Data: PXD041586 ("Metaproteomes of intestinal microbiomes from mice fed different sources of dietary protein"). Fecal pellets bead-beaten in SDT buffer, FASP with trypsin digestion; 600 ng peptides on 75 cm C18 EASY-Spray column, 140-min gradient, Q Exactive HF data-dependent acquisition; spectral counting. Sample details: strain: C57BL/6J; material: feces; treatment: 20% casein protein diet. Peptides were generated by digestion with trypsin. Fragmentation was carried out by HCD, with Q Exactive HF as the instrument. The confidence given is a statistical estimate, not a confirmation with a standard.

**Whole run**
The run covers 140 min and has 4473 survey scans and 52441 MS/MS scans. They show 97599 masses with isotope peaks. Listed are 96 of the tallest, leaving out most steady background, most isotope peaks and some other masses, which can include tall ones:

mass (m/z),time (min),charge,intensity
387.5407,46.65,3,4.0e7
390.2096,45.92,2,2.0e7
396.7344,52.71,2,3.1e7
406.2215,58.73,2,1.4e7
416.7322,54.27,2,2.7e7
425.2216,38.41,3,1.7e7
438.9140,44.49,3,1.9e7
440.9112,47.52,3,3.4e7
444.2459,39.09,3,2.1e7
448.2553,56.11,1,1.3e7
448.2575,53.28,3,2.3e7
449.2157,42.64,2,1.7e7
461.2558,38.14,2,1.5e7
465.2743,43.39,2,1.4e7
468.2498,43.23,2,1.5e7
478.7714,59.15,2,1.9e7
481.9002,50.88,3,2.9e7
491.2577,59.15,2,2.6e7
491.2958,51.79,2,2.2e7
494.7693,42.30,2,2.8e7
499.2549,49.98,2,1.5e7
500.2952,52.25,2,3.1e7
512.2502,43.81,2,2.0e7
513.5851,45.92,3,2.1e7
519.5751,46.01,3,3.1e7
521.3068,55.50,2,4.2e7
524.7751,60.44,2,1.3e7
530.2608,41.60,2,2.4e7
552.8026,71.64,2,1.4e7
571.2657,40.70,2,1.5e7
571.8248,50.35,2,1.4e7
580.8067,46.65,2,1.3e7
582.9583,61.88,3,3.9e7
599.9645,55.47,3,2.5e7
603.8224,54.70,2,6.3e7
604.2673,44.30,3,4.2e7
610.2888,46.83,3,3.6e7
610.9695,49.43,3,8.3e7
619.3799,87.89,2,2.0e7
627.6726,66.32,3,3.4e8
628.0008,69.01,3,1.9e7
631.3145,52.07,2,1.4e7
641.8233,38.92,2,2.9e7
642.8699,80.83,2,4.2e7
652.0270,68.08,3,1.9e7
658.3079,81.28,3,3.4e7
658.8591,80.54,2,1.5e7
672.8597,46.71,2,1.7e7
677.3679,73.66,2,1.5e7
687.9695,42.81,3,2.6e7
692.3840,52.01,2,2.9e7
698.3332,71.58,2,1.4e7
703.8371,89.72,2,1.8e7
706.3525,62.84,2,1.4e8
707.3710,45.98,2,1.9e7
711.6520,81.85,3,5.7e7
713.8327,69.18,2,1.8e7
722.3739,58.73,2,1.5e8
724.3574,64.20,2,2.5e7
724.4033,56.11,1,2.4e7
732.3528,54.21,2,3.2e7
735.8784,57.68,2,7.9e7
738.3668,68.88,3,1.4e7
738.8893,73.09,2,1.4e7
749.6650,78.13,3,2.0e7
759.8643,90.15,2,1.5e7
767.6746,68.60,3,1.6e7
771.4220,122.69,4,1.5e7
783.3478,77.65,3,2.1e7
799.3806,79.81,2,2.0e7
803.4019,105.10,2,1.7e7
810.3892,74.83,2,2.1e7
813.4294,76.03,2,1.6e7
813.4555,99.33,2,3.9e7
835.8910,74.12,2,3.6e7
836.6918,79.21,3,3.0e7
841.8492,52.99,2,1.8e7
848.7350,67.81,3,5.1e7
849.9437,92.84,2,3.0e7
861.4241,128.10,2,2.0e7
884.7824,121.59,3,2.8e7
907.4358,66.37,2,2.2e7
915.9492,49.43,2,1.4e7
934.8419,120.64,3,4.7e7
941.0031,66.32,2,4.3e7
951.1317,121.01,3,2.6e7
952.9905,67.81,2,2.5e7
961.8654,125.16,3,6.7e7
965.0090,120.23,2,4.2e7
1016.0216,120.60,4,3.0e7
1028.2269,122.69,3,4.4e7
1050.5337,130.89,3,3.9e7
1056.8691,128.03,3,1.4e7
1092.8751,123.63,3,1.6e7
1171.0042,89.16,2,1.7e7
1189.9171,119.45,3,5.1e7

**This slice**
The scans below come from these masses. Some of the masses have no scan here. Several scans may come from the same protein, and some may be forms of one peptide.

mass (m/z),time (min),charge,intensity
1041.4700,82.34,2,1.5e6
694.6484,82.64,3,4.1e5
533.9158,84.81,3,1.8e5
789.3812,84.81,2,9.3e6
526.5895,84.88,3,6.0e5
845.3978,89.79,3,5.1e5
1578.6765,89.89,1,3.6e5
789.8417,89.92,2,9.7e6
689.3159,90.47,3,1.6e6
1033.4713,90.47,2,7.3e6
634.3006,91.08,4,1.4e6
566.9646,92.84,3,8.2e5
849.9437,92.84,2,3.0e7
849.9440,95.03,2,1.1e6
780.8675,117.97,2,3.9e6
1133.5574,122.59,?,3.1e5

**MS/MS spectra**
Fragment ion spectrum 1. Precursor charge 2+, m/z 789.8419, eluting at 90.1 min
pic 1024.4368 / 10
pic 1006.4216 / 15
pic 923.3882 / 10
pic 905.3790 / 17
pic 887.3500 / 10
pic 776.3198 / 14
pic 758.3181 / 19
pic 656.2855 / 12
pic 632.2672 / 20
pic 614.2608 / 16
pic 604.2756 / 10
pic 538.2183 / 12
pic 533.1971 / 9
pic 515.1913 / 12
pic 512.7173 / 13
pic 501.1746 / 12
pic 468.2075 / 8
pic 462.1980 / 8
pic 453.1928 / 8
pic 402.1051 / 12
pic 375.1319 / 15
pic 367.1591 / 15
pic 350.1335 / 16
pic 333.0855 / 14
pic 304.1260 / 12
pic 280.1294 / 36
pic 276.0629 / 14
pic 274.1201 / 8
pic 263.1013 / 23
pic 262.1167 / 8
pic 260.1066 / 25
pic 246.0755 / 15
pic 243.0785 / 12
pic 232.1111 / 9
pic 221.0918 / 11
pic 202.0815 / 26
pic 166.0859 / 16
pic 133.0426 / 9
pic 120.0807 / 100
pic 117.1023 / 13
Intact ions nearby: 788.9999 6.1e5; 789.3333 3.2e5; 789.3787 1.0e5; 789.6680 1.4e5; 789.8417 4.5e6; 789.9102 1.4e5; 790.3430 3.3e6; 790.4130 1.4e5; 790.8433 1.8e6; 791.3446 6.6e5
Explained peaks:
Imm-F 120.0807
y(2) 280.1294
internal-SN 202.0815
b(2) 260.1066
y(2)-NH3 263.1013
b(6) 632.2672
b(8)-H2O 758.3181
b(9)-H2O 905.3790
y(3)-NH3 350.1335
y(1) 166.0859
b(6)-H2O 614.2608
b(3) 375.1319
y(3) 367.1591
b(10)-H2O 1006.4216
internal-C[Carbamidomethyl]DG 333.0855
internal-C[Carbamidomethyl]D 276.0629
b(8) 776.3198
b(5)-H2O 501.1746
y(6) 656.2855
a(6) 604.2756
b(9) 923.3882
b(10) 1024.4368
a(2) 232.1111
Imm-C(cam) 133.0426
y(4) 468.2075
y(2)-H2O 262.1167
Ranked matches:
- VC[Carbamidomethyl]DGSLGSFTSTSNF, probability 99%
Source protein: Scavenger receptor cysteine-rich domain-containing protein DMBT1 (Dmbt1, Q60997, Mus musculus)

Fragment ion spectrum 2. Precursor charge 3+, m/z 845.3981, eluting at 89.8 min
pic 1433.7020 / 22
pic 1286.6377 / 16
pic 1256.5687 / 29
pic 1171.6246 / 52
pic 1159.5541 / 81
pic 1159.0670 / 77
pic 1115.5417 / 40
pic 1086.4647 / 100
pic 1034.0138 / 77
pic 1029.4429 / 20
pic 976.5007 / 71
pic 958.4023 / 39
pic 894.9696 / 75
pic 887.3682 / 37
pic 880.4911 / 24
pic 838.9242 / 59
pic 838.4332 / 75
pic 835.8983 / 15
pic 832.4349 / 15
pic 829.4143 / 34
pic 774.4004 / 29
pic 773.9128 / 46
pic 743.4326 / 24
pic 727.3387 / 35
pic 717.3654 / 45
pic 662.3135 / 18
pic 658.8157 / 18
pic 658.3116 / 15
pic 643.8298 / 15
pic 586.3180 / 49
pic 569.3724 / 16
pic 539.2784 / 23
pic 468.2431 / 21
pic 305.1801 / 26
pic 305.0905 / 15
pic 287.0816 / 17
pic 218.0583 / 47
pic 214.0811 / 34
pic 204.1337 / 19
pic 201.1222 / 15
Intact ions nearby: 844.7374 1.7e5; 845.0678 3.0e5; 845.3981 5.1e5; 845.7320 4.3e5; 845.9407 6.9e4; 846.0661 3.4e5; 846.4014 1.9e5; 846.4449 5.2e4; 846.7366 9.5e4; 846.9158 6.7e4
Explained peaks:
y(20)^2+ 1159.0670
y(18)^2+ 1034.0138
y(16)^2+ 894.9696
y(15)^2+ 838.4332
y(17)^2+ 976.5007
y(11) 1171.6246
y(11)^2+ 586.3180
b(2) 218.0583
y(14)^2+ 773.9128
y(13)^2+ 717.3654
y(19)^2+ 1115.5417
b(15)-H2O^2+ 887.3682
y(15)-H2O^2+ 829.4143
y(8) 880.4911
y(7) 743.4326
y(13) 1433.7020
b(3)-H2O 287.0816
y(5) 569.3724
y(12) 1286.6377
b(3) 305.0905
y(12)^2+ 643.8298
Ranked matches:
- GC[Carbamidomethyl]SYDYIEIFDGPHHSSPLIAR, probability 99%
Source protein: Scavenger receptor cysteine-rich domain-containing protein DMBT1 (Dmbt1, Q60997, Mus musculus)

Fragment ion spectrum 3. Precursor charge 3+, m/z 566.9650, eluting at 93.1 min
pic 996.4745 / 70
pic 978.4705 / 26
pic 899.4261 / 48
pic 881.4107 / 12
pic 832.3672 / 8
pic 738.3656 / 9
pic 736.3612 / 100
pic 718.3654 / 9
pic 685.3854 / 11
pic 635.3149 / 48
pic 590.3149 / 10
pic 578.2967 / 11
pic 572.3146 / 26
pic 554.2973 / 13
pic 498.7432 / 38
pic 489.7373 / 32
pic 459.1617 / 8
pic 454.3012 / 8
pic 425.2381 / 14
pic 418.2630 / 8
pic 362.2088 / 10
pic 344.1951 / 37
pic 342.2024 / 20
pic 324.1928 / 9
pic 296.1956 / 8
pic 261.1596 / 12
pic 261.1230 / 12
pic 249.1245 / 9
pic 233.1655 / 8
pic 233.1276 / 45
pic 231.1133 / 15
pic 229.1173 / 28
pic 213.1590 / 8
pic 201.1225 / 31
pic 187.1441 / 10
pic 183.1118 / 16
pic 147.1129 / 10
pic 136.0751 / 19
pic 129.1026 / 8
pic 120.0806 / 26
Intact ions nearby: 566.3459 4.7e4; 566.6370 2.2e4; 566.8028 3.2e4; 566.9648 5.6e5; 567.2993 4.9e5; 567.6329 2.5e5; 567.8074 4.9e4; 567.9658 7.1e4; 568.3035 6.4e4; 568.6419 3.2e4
Explained peaks:
y(7) 736.3612
y(9) 996.4745
y(8) 899.4261
y(6) 635.3149
internal-PY-CO 233.1276
y(9)^2+ 498.7432
internal-IFT-H2O 344.1951
y(9)-H2O^2+ 489.7373
a(2) 201.1225
b(2) 229.1173
Imm-F 120.0806
y(9)-H2O 978.4705
b(3) 342.2024
Imm-Y 136.0751
internal-FT-H2O 231.1133
internal-PY 261.1230
internal-IF 261.1596
y(8)-H2O 881.4107
y(5) 578.2967
b(6)-H2O 685.3854
b(5) 590.3149
y(1) 147.1129
internal-IFT 362.2088
b(3)-H2O 324.1928
internal-FT 249.1245
y(1)-H2O 129.1026
y(4) 418.2630
internal-IF-CO 233.1655
internal-VI 213.1590
Ranked matches:
- EVIFTIPYTGC[Carbamidomethyl]GTIK, probability 99%
Source protein: Scavenger receptor cysteine-rich domain-containing protein DMBT1 (Dmbt1, Q60997, Mus musculus)

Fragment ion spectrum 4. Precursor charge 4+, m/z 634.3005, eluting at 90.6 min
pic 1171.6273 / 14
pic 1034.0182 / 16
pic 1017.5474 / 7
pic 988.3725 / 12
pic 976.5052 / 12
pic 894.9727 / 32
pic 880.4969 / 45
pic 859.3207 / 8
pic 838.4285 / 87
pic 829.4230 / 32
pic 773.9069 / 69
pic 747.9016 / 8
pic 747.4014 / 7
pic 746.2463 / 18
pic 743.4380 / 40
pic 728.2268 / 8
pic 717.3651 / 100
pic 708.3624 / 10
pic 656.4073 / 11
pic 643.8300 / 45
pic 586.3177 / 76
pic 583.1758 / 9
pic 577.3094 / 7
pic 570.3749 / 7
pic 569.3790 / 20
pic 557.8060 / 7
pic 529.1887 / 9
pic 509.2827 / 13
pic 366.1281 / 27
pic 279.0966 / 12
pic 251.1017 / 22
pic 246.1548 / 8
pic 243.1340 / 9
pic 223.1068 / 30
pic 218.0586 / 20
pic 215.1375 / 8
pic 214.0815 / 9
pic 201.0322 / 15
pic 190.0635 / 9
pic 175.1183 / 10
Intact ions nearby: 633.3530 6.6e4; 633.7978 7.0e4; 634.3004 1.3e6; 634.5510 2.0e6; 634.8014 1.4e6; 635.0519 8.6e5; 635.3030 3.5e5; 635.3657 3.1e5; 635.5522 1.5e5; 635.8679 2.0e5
The same neutral mass as scan 2, at another charge. Recurring here: that scan's y(11)^2+, y(12)^2+, y(13)^2+, y(14)^2+, y(15)^2+, y(16)^2+, y(17)^2+ and y(18)^2+.
Explained peaks:
y(13)^2+ 717.3651
y(15)^2+ 838.4285
y(11)^2+ 586.3177
y(14)^2+ 773.9069
y(12)^2+ 643.8300
y(8) 880.4969
y(7) 743.4380
y(16)^2+ 894.9727
y(15)-H2O^2+ 829.4230
internal-SY-CO 223.1068
internal-SYD 366.1281
internal-SY 251.1017
b(2) 218.0586
y(5) 569.3790
b(6) 746.2463
y(18)^2+ 1034.0182
y(11) 1171.6273
y(9)^2+ 509.2827
y(17)^2+ 976.5052
b(8) 988.3725
internal-YD 279.0966
y(6) 656.4073
y(1) 175.1183
y(13)-H2O^2+ 708.3624
b(5) 583.1758
internal-IE 243.1340
a(2) 190.0635
internal-SYDY 529.1887
internal-IE-CO 215.1375
b(6)-H2O 728.2268
b(7) 859.3207
y(2) 246.1548
y(9) 1017.5474
y(10)^2+ 557.8060
y(11)-H2O^2+ 577.3094
Ranked matches:
- GC[Carbamidomethyl]SYDYIEIFDGPHHSSPLIAR, probability 99%
Source protein: Scavenger receptor cysteine-rich domain-containing protein DMBT1 (Dmbt1, Q60997, Mus musculus)

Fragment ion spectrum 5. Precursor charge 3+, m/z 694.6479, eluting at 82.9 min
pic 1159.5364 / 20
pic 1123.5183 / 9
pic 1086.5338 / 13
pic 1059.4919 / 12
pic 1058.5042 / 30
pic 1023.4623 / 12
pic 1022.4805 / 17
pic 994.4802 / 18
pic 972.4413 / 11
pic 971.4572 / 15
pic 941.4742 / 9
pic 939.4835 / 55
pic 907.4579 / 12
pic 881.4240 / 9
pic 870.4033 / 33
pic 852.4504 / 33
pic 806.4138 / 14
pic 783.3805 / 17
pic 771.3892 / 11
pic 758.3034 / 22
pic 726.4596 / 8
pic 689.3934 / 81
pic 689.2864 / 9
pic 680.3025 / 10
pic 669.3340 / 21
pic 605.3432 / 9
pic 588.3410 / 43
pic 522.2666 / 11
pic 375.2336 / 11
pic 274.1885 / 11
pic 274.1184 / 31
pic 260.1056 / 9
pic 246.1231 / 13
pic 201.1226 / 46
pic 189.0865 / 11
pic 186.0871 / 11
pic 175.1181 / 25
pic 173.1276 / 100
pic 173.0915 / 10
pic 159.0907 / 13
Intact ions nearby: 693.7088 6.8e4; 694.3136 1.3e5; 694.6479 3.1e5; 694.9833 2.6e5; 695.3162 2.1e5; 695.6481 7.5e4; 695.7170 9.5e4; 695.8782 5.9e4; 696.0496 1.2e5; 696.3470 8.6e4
Relative to scan 1, this peptide measures about 503.25 Da heavier. Recurring here: that scan's b(2). Shifted by that mass: scan 1's y(1) to 669.3340 (y(5) here), y(2) to 783.3805 (y(6) here), y(3) to 870.4033 (y(7) here), y(4) to 971.4572 (y(8) here), y(6) to 1159.5364 (y(10) here).
Explained peaks:
y(7) 870.4033
y(9) 1058.5042
y(1) 175.1181
b(8)-H2O 758.3034
y(5) 669.3340
y(10) 1159.5364
y(6) 783.3805
y(8) 971.4572
y(7)-CH4SO 806.4138
y(8)-CH4SO 907.4579
y(3) 375.2336
y(4) 522.2666
b(2) 260.1056
b(7) 689.2864
Ranked matches:
- VC[Carbamidomethyl]DGSLGSFTSTSNFM[Oxidation]SIR, probability 99%
Source protein: Scavenger receptor cysteine-rich domain-containing protein DMBT1 (Dmbt1, Q60997, Mus musculus)

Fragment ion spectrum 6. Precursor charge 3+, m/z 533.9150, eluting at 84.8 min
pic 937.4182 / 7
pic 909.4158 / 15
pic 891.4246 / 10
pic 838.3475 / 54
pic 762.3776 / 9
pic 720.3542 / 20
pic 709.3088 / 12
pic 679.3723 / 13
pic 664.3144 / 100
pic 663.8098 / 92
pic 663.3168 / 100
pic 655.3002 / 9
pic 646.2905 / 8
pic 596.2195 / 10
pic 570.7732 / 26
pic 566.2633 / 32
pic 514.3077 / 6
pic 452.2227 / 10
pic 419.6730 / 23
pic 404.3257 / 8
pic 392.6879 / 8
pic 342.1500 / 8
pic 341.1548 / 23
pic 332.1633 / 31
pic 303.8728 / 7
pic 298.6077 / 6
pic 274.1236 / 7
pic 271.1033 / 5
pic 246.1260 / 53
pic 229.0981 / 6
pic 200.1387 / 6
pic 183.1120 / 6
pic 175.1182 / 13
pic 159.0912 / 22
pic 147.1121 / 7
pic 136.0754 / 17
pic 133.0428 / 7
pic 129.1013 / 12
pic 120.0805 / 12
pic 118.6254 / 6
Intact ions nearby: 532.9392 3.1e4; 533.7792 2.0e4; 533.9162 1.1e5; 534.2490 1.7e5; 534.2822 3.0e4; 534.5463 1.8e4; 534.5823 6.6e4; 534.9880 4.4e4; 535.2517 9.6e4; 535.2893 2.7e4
Explained peaks: no assignments
Ranked matches: none found

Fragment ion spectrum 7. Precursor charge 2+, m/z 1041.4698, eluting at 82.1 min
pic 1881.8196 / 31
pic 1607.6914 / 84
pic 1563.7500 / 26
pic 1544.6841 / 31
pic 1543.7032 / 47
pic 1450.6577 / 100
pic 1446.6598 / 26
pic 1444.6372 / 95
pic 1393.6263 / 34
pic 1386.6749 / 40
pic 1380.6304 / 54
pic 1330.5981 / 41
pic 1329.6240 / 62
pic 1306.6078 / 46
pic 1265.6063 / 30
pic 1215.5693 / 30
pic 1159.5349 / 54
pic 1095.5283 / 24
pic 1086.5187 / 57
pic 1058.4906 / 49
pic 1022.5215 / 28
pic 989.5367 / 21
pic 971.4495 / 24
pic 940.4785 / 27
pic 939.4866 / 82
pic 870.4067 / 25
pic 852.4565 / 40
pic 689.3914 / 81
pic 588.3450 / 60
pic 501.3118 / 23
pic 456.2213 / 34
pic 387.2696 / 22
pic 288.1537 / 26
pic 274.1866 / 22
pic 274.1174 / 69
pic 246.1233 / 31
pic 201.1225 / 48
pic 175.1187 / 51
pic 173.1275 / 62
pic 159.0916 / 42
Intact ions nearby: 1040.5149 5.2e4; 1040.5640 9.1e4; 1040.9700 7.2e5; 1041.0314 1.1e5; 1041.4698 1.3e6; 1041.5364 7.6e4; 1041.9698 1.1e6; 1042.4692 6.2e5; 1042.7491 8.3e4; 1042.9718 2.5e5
The same neutral mass as scan 5, in a different charge state. Recurring here: that scan's y(1), y(7), y(8), y(9) and y(10).
Explained peaks:
y(13) 1450.6577
y(10) 1159.5349
y(1) 175.1187
y(9) 1058.4906
y(11) 1306.6078
y(12) 1393.6263
y(14) 1563.7500
y(7) 870.4067
y(8) 971.4495
Ranked matches:
- VC[Carbamidomethyl]DGSLGSFTSTSNFM[Oxidation]SIR, probability 99%
Source protein: Scavenger receptor cysteine-rich domain-containing protein DMBT1 (Dmbt1, Q60997, Mus musculus)

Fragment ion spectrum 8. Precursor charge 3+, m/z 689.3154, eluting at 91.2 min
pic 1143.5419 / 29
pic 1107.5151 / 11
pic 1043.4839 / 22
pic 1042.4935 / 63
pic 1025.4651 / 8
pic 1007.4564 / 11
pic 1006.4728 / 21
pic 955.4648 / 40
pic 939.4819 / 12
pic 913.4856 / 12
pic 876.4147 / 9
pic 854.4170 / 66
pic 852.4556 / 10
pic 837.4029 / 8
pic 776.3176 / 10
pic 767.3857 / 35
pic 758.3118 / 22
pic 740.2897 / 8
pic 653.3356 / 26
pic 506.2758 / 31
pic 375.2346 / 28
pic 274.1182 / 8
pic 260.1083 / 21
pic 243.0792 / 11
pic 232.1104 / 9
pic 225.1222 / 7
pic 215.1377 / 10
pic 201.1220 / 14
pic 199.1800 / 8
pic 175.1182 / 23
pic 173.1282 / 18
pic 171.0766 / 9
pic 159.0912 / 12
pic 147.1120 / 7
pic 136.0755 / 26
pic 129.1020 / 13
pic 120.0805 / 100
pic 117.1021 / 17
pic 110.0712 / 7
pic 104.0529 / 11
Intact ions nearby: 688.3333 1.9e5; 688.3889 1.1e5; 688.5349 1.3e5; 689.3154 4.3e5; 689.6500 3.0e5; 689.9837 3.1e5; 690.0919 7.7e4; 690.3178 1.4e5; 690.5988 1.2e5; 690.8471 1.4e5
Against scan 5, this peptide measures about 16.00 Da lighter. Recurring here: scan 5's b(2), y(1) and y(3). Moved by the same mass: that scan's y(4) to 506.2758, y(5) to 653.3356, y(6) to 767.3857, y(7) to 854.4170, y(8) to 955.4648.
Explained peaks:
Imm-F 120.0805
y(7) 854.4170
y(9) 1042.4935
y(8) 955.4648
y(6) 767.3857
y(4) 506.2758
y(10) 1143.5419
y(3) 375.2346
y(5) 653.3356
y(1) 175.1182
b(8)-H2O 758.3118
b(2) 260.1083
internal-SL-CO 173.1282
internal-SL 201.1220
Imm-M 104.0529
b(8) 776.3176
a(2) 232.1104
y(9)-NH3 1025.4651
Ranked matches:
- VC[Carbamidomethyl]DGSLGSFTSTSNFMSIR, probability 99%
Source protein: Scavenger receptor cysteine-rich domain-containing protein DMBT1 (Dmbt1, Q60997, Mus musculus)

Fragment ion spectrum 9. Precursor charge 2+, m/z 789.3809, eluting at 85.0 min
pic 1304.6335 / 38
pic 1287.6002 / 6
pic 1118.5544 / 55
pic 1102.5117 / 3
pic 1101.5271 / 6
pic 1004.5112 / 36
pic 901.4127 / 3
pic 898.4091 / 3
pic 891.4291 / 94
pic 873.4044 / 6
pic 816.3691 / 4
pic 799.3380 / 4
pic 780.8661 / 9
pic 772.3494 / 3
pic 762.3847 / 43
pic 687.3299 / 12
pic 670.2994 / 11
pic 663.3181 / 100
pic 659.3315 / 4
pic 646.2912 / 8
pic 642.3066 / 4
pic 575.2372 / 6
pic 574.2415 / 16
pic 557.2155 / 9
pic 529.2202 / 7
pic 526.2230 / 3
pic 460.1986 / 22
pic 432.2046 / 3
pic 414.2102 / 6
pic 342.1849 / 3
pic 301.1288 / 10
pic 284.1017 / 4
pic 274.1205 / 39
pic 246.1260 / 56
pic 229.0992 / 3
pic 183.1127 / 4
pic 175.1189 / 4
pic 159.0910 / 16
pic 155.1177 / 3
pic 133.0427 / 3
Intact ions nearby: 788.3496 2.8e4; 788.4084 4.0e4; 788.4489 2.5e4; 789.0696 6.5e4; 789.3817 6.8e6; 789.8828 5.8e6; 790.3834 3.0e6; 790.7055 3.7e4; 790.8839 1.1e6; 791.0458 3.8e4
Explained peaks:
y(5) 663.3181
y(7) 891.4291
a(2) 246.1260
y(9) 1118.5544
y(6) 762.3847
b(2) 274.1205
y(10) 1304.6335
y(8) 1004.5112
b(3) 460.1986
Imm-W 159.0910
b(4) 574.2415
b(5) 687.3299
b(5)-NH3 670.2994
internal-WN 301.1288
b(4)-NH3 557.2155
prec-NH3^2+ 780.8661
y(5)-NH3 646.2912
y(10)-NH3 1287.6002
y(9)-NH3 1101.5271
internal-LWN 414.2102
b(6)-NH3 799.3380
b(6) 816.3691
y(1) 175.1189
a(5) 659.3315
a(1) 133.0427
a(3) 432.2046
b(7)-NH3 898.4091
Ranked matches:
- C[Carbamidomethyl]LWNIEVPNNYR, probability 99%
Source protein: Scavenger receptor cysteine-rich domain-containing protein DMBT1 (Dmbt1, Q60997, Mus musculus)

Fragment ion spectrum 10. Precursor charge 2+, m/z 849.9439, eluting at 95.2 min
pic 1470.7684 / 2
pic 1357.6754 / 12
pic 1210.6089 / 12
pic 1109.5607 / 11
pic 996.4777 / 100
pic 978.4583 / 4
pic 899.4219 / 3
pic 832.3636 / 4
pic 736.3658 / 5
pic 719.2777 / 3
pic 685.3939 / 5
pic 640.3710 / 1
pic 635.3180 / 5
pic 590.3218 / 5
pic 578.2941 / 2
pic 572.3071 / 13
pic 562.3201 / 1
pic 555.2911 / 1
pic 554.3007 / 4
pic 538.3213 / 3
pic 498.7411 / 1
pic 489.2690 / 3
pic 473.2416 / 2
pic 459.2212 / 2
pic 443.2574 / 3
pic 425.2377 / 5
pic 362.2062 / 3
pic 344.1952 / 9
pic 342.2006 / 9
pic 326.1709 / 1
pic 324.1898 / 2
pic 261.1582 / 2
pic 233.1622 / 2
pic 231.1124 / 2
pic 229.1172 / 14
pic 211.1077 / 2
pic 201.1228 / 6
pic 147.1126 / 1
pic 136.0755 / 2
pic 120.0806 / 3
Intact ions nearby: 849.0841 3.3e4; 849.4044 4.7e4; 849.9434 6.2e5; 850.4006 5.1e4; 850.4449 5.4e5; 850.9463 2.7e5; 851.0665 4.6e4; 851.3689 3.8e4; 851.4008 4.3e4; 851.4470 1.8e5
Same neutral mass as scan 3, at another charge, but 2 min later. Shared peaks include scan 3's b(5), y(1), y(5), y(6), y(7), y(8), y(9) and y(9)^2+.
Explained peaks:
y(9) 996.4777
b(2) 229.1172
b(5)-H2O 572.3071
y(12) 1357.6754
y(11) 1210.6089
y(10) 1109.5607
internal-IFT-H2O 344.1952
b(3) 342.2006
a(2) 201.1228
y(7) 736.3658
y(6) 635.3180
b(5) 590.3218
b(6)-H2O 685.3939
y(9)-H2O 978.4583
Imm-F 120.0806
internal-IFT 362.2062
y(8) 899.4219
b(4) 489.2690
Imm-Y 136.0755
b(3)-H2O 324.1898
b(2)-H2O 211.1077
y(13) 1470.7684
internal-IF 261.1582
y(5) 578.2941
internal-IF-CO 233.1622
y(9)^2+ 498.7411
a(5) 562.3201
y(10)^2+ 555.2911
y(1) 147.1126
Ranked matches:
- EVIFTIPYTGC[Carbamidomethyl]GTIK, probability 99%
Source protein: Scavenger receptor cysteine-rich domain-containing protein DMBT1 (Dmbt1, Q60997, Mus musculus)

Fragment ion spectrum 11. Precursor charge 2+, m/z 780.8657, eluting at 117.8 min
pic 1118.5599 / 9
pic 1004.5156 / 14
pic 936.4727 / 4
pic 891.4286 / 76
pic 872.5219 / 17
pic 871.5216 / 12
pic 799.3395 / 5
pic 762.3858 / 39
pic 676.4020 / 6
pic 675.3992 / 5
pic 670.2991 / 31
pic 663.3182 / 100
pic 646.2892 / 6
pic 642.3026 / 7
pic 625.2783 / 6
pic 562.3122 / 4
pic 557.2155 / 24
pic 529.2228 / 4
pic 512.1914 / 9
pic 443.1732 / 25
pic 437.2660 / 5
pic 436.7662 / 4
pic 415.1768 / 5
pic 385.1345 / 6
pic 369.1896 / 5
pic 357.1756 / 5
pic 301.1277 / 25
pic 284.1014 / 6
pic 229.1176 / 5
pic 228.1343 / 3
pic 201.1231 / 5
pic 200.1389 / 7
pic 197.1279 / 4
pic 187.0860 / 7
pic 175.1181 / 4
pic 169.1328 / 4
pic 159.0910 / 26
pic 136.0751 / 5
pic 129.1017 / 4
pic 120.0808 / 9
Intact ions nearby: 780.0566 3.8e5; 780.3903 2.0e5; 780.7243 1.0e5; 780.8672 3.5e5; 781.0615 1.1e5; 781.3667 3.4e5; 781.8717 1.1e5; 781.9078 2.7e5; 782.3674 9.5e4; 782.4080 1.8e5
Compared with scan 9, the neutral mass is about 17.03 Da lighter. Recurring here: that scan's y(1), y(5), y(6), y(7), y(8) and y(9). Shifted by that mass: that scan's b(3) to 443.1732, b(4) to 557.2155, b(5) to 670.2991, b(6) to 799.3395.
Explained peaks:
y(5) 663.3182
y(7) 891.4286
y(6) 762.3858
b(5) 670.2991
Imm-W 159.0910
internal-WN 301.1277
b(3) 443.1732
b(4) 557.2155
y(8) 1004.5156
y(9) 1118.5599
a(5) 642.3026
internal-NI-CO 200.1389
y(5)-NH3 646.2892
internal-EV 229.1176
Imm-Y 136.0751
internal-EV-CO 201.1231
internal-NIE 357.1756
a(3) 415.1768
b(6) 799.3395
internal-VP 197.1279
y(1) 175.1181
internal-VP-CO 169.1328
a(4) 529.2228
internal-NI 228.1343
Ranked matches:
- C[Pyro-carbamidomethyl]LWNIEVPNNYR, probability 70%
Source protein: Scavenger receptor cysteine-rich domain-containing protein DMBT1 (Dmbt1, Q60997, Mus musculus), if the peptide is right

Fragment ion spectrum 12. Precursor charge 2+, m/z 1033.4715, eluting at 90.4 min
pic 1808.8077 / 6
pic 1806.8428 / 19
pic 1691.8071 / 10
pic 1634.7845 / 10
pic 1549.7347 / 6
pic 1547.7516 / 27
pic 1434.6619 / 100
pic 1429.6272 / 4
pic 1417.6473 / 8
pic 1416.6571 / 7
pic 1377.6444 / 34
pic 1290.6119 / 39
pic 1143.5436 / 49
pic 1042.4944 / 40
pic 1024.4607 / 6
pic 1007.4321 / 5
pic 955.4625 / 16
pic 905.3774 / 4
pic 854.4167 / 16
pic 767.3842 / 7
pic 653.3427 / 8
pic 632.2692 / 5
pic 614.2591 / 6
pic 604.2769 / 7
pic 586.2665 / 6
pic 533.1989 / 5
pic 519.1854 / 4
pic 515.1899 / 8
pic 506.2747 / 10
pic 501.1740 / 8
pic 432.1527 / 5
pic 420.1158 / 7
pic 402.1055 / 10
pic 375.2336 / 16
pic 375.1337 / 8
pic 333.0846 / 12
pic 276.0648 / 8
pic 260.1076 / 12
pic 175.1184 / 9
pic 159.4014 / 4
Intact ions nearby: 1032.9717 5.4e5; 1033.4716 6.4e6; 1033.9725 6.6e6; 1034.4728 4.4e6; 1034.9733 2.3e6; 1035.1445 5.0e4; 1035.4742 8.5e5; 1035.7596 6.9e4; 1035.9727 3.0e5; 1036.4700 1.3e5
Same neutral mass as scan 8, at another charge. Shared peaks include that scan's y(3), y(4), y(5), y(6), y(7), y(8), y(9) and y(10).
Explained peaks:
y(13) 1434.6619
y(10) 1143.5436
y(9) 1042.4944
y(11) 1290.6119
y(12) 1377.6444
y(14) 1547.7516
y(17) 1806.8428
y(7) 854.4167
y(8) 955.4625
y(3) 375.2336
internal-C[Carbamidomethyl]DG 333.0846
b(2) 260.1076
y(4) 506.2747
y(15) 1634.7845
y(16) 1691.8071
y(1) 175.1184
y(13)-NH3 1417.6473
b(3) 375.1337
b(5)-H2O 501.1740
y(5) 653.3427
internal-C[Carbamidomethyl]D 276.0648
internal-C[Carbamidomethyl]DGS 420.1158
y(6) 767.3842
a(6) 604.2769
y(13)-H2O 1416.6571
b(6)-H2O 614.2591
b(6) 632.2692
b(4) 432.1527
b(5) 519.1854
b(9)-H2O 905.3774
Ranked matches:
- VC[Carbamidomethyl]DGSLGSFTSTSNFMSIR, probability 99%
Source protein: Scavenger receptor cysteine-rich domain-containing protein DMBT1 (Dmbt1, Q60997, Mus musculus)

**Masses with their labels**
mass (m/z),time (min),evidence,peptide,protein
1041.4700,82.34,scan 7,VC[Carbamidomethyl]DGSLGSFTSTSNFM[Oxidation]SIR,Dmbt1
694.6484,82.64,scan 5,VC[Carbamidomethyl]DGSLGSFTSTSNFM[Oxidation]SIR,Dmbt1
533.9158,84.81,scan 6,unknown,-
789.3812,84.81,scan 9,C[Carbamidomethyl]LWNIEVPNNYR,Dmbt1
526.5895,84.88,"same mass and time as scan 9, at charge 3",C[Carbamidomethyl]LWNIEVPNNYR,Dmbt1
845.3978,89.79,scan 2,GC[Carbamidomethyl]SYDYIEIFDGPHHSSPLIAR,Dmbt1
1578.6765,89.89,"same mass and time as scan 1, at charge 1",VC[Carbamidomethyl]DGSLGSFTSTSNF,Dmbt1
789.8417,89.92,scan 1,VC[Carbamidomethyl]DGSLGSFTSTSNF,Dmbt1
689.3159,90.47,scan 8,VC[Carbamidomethyl]DGSLGSFTSTSNFMSIR,Dmbt1
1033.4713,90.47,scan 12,VC[Carbamidomethyl]DGSLGSFTSTSNFMSIR,Dmbt1
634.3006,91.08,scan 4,GC[Carbamidomethyl]SYDYIEIFDGPHHSSPLIAR,Dmbt1
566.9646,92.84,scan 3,EVIFTIPYTGC[Carbamidomethyl]GTIK,Dmbt1
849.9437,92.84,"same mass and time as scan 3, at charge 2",EVIFTIPYTGC[Carbamidomethyl]GTIK,Dmbt1
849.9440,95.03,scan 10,EVIFTIPYTGC[Carbamidomethyl]GTIK,Dmbt1
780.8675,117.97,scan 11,C[Pyro-carbamidomethyl]LWNIEVPNNYR (uncertain),"Dmbt1, if the peptide is right"
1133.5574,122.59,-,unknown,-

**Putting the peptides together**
- Scans 1, 2, 3, 4, 5, 7, 8, 9, 10 and 12: 5 peptides of Scavenger receptor cysteine-rich domain-containing protein DMBT1 (Dmbt1, Q60997, Mus musculus). These scans cover residues 1659-1670, 1683-1723 and 1795-1809 of its 2085 residues. Scan 11 may belong here too.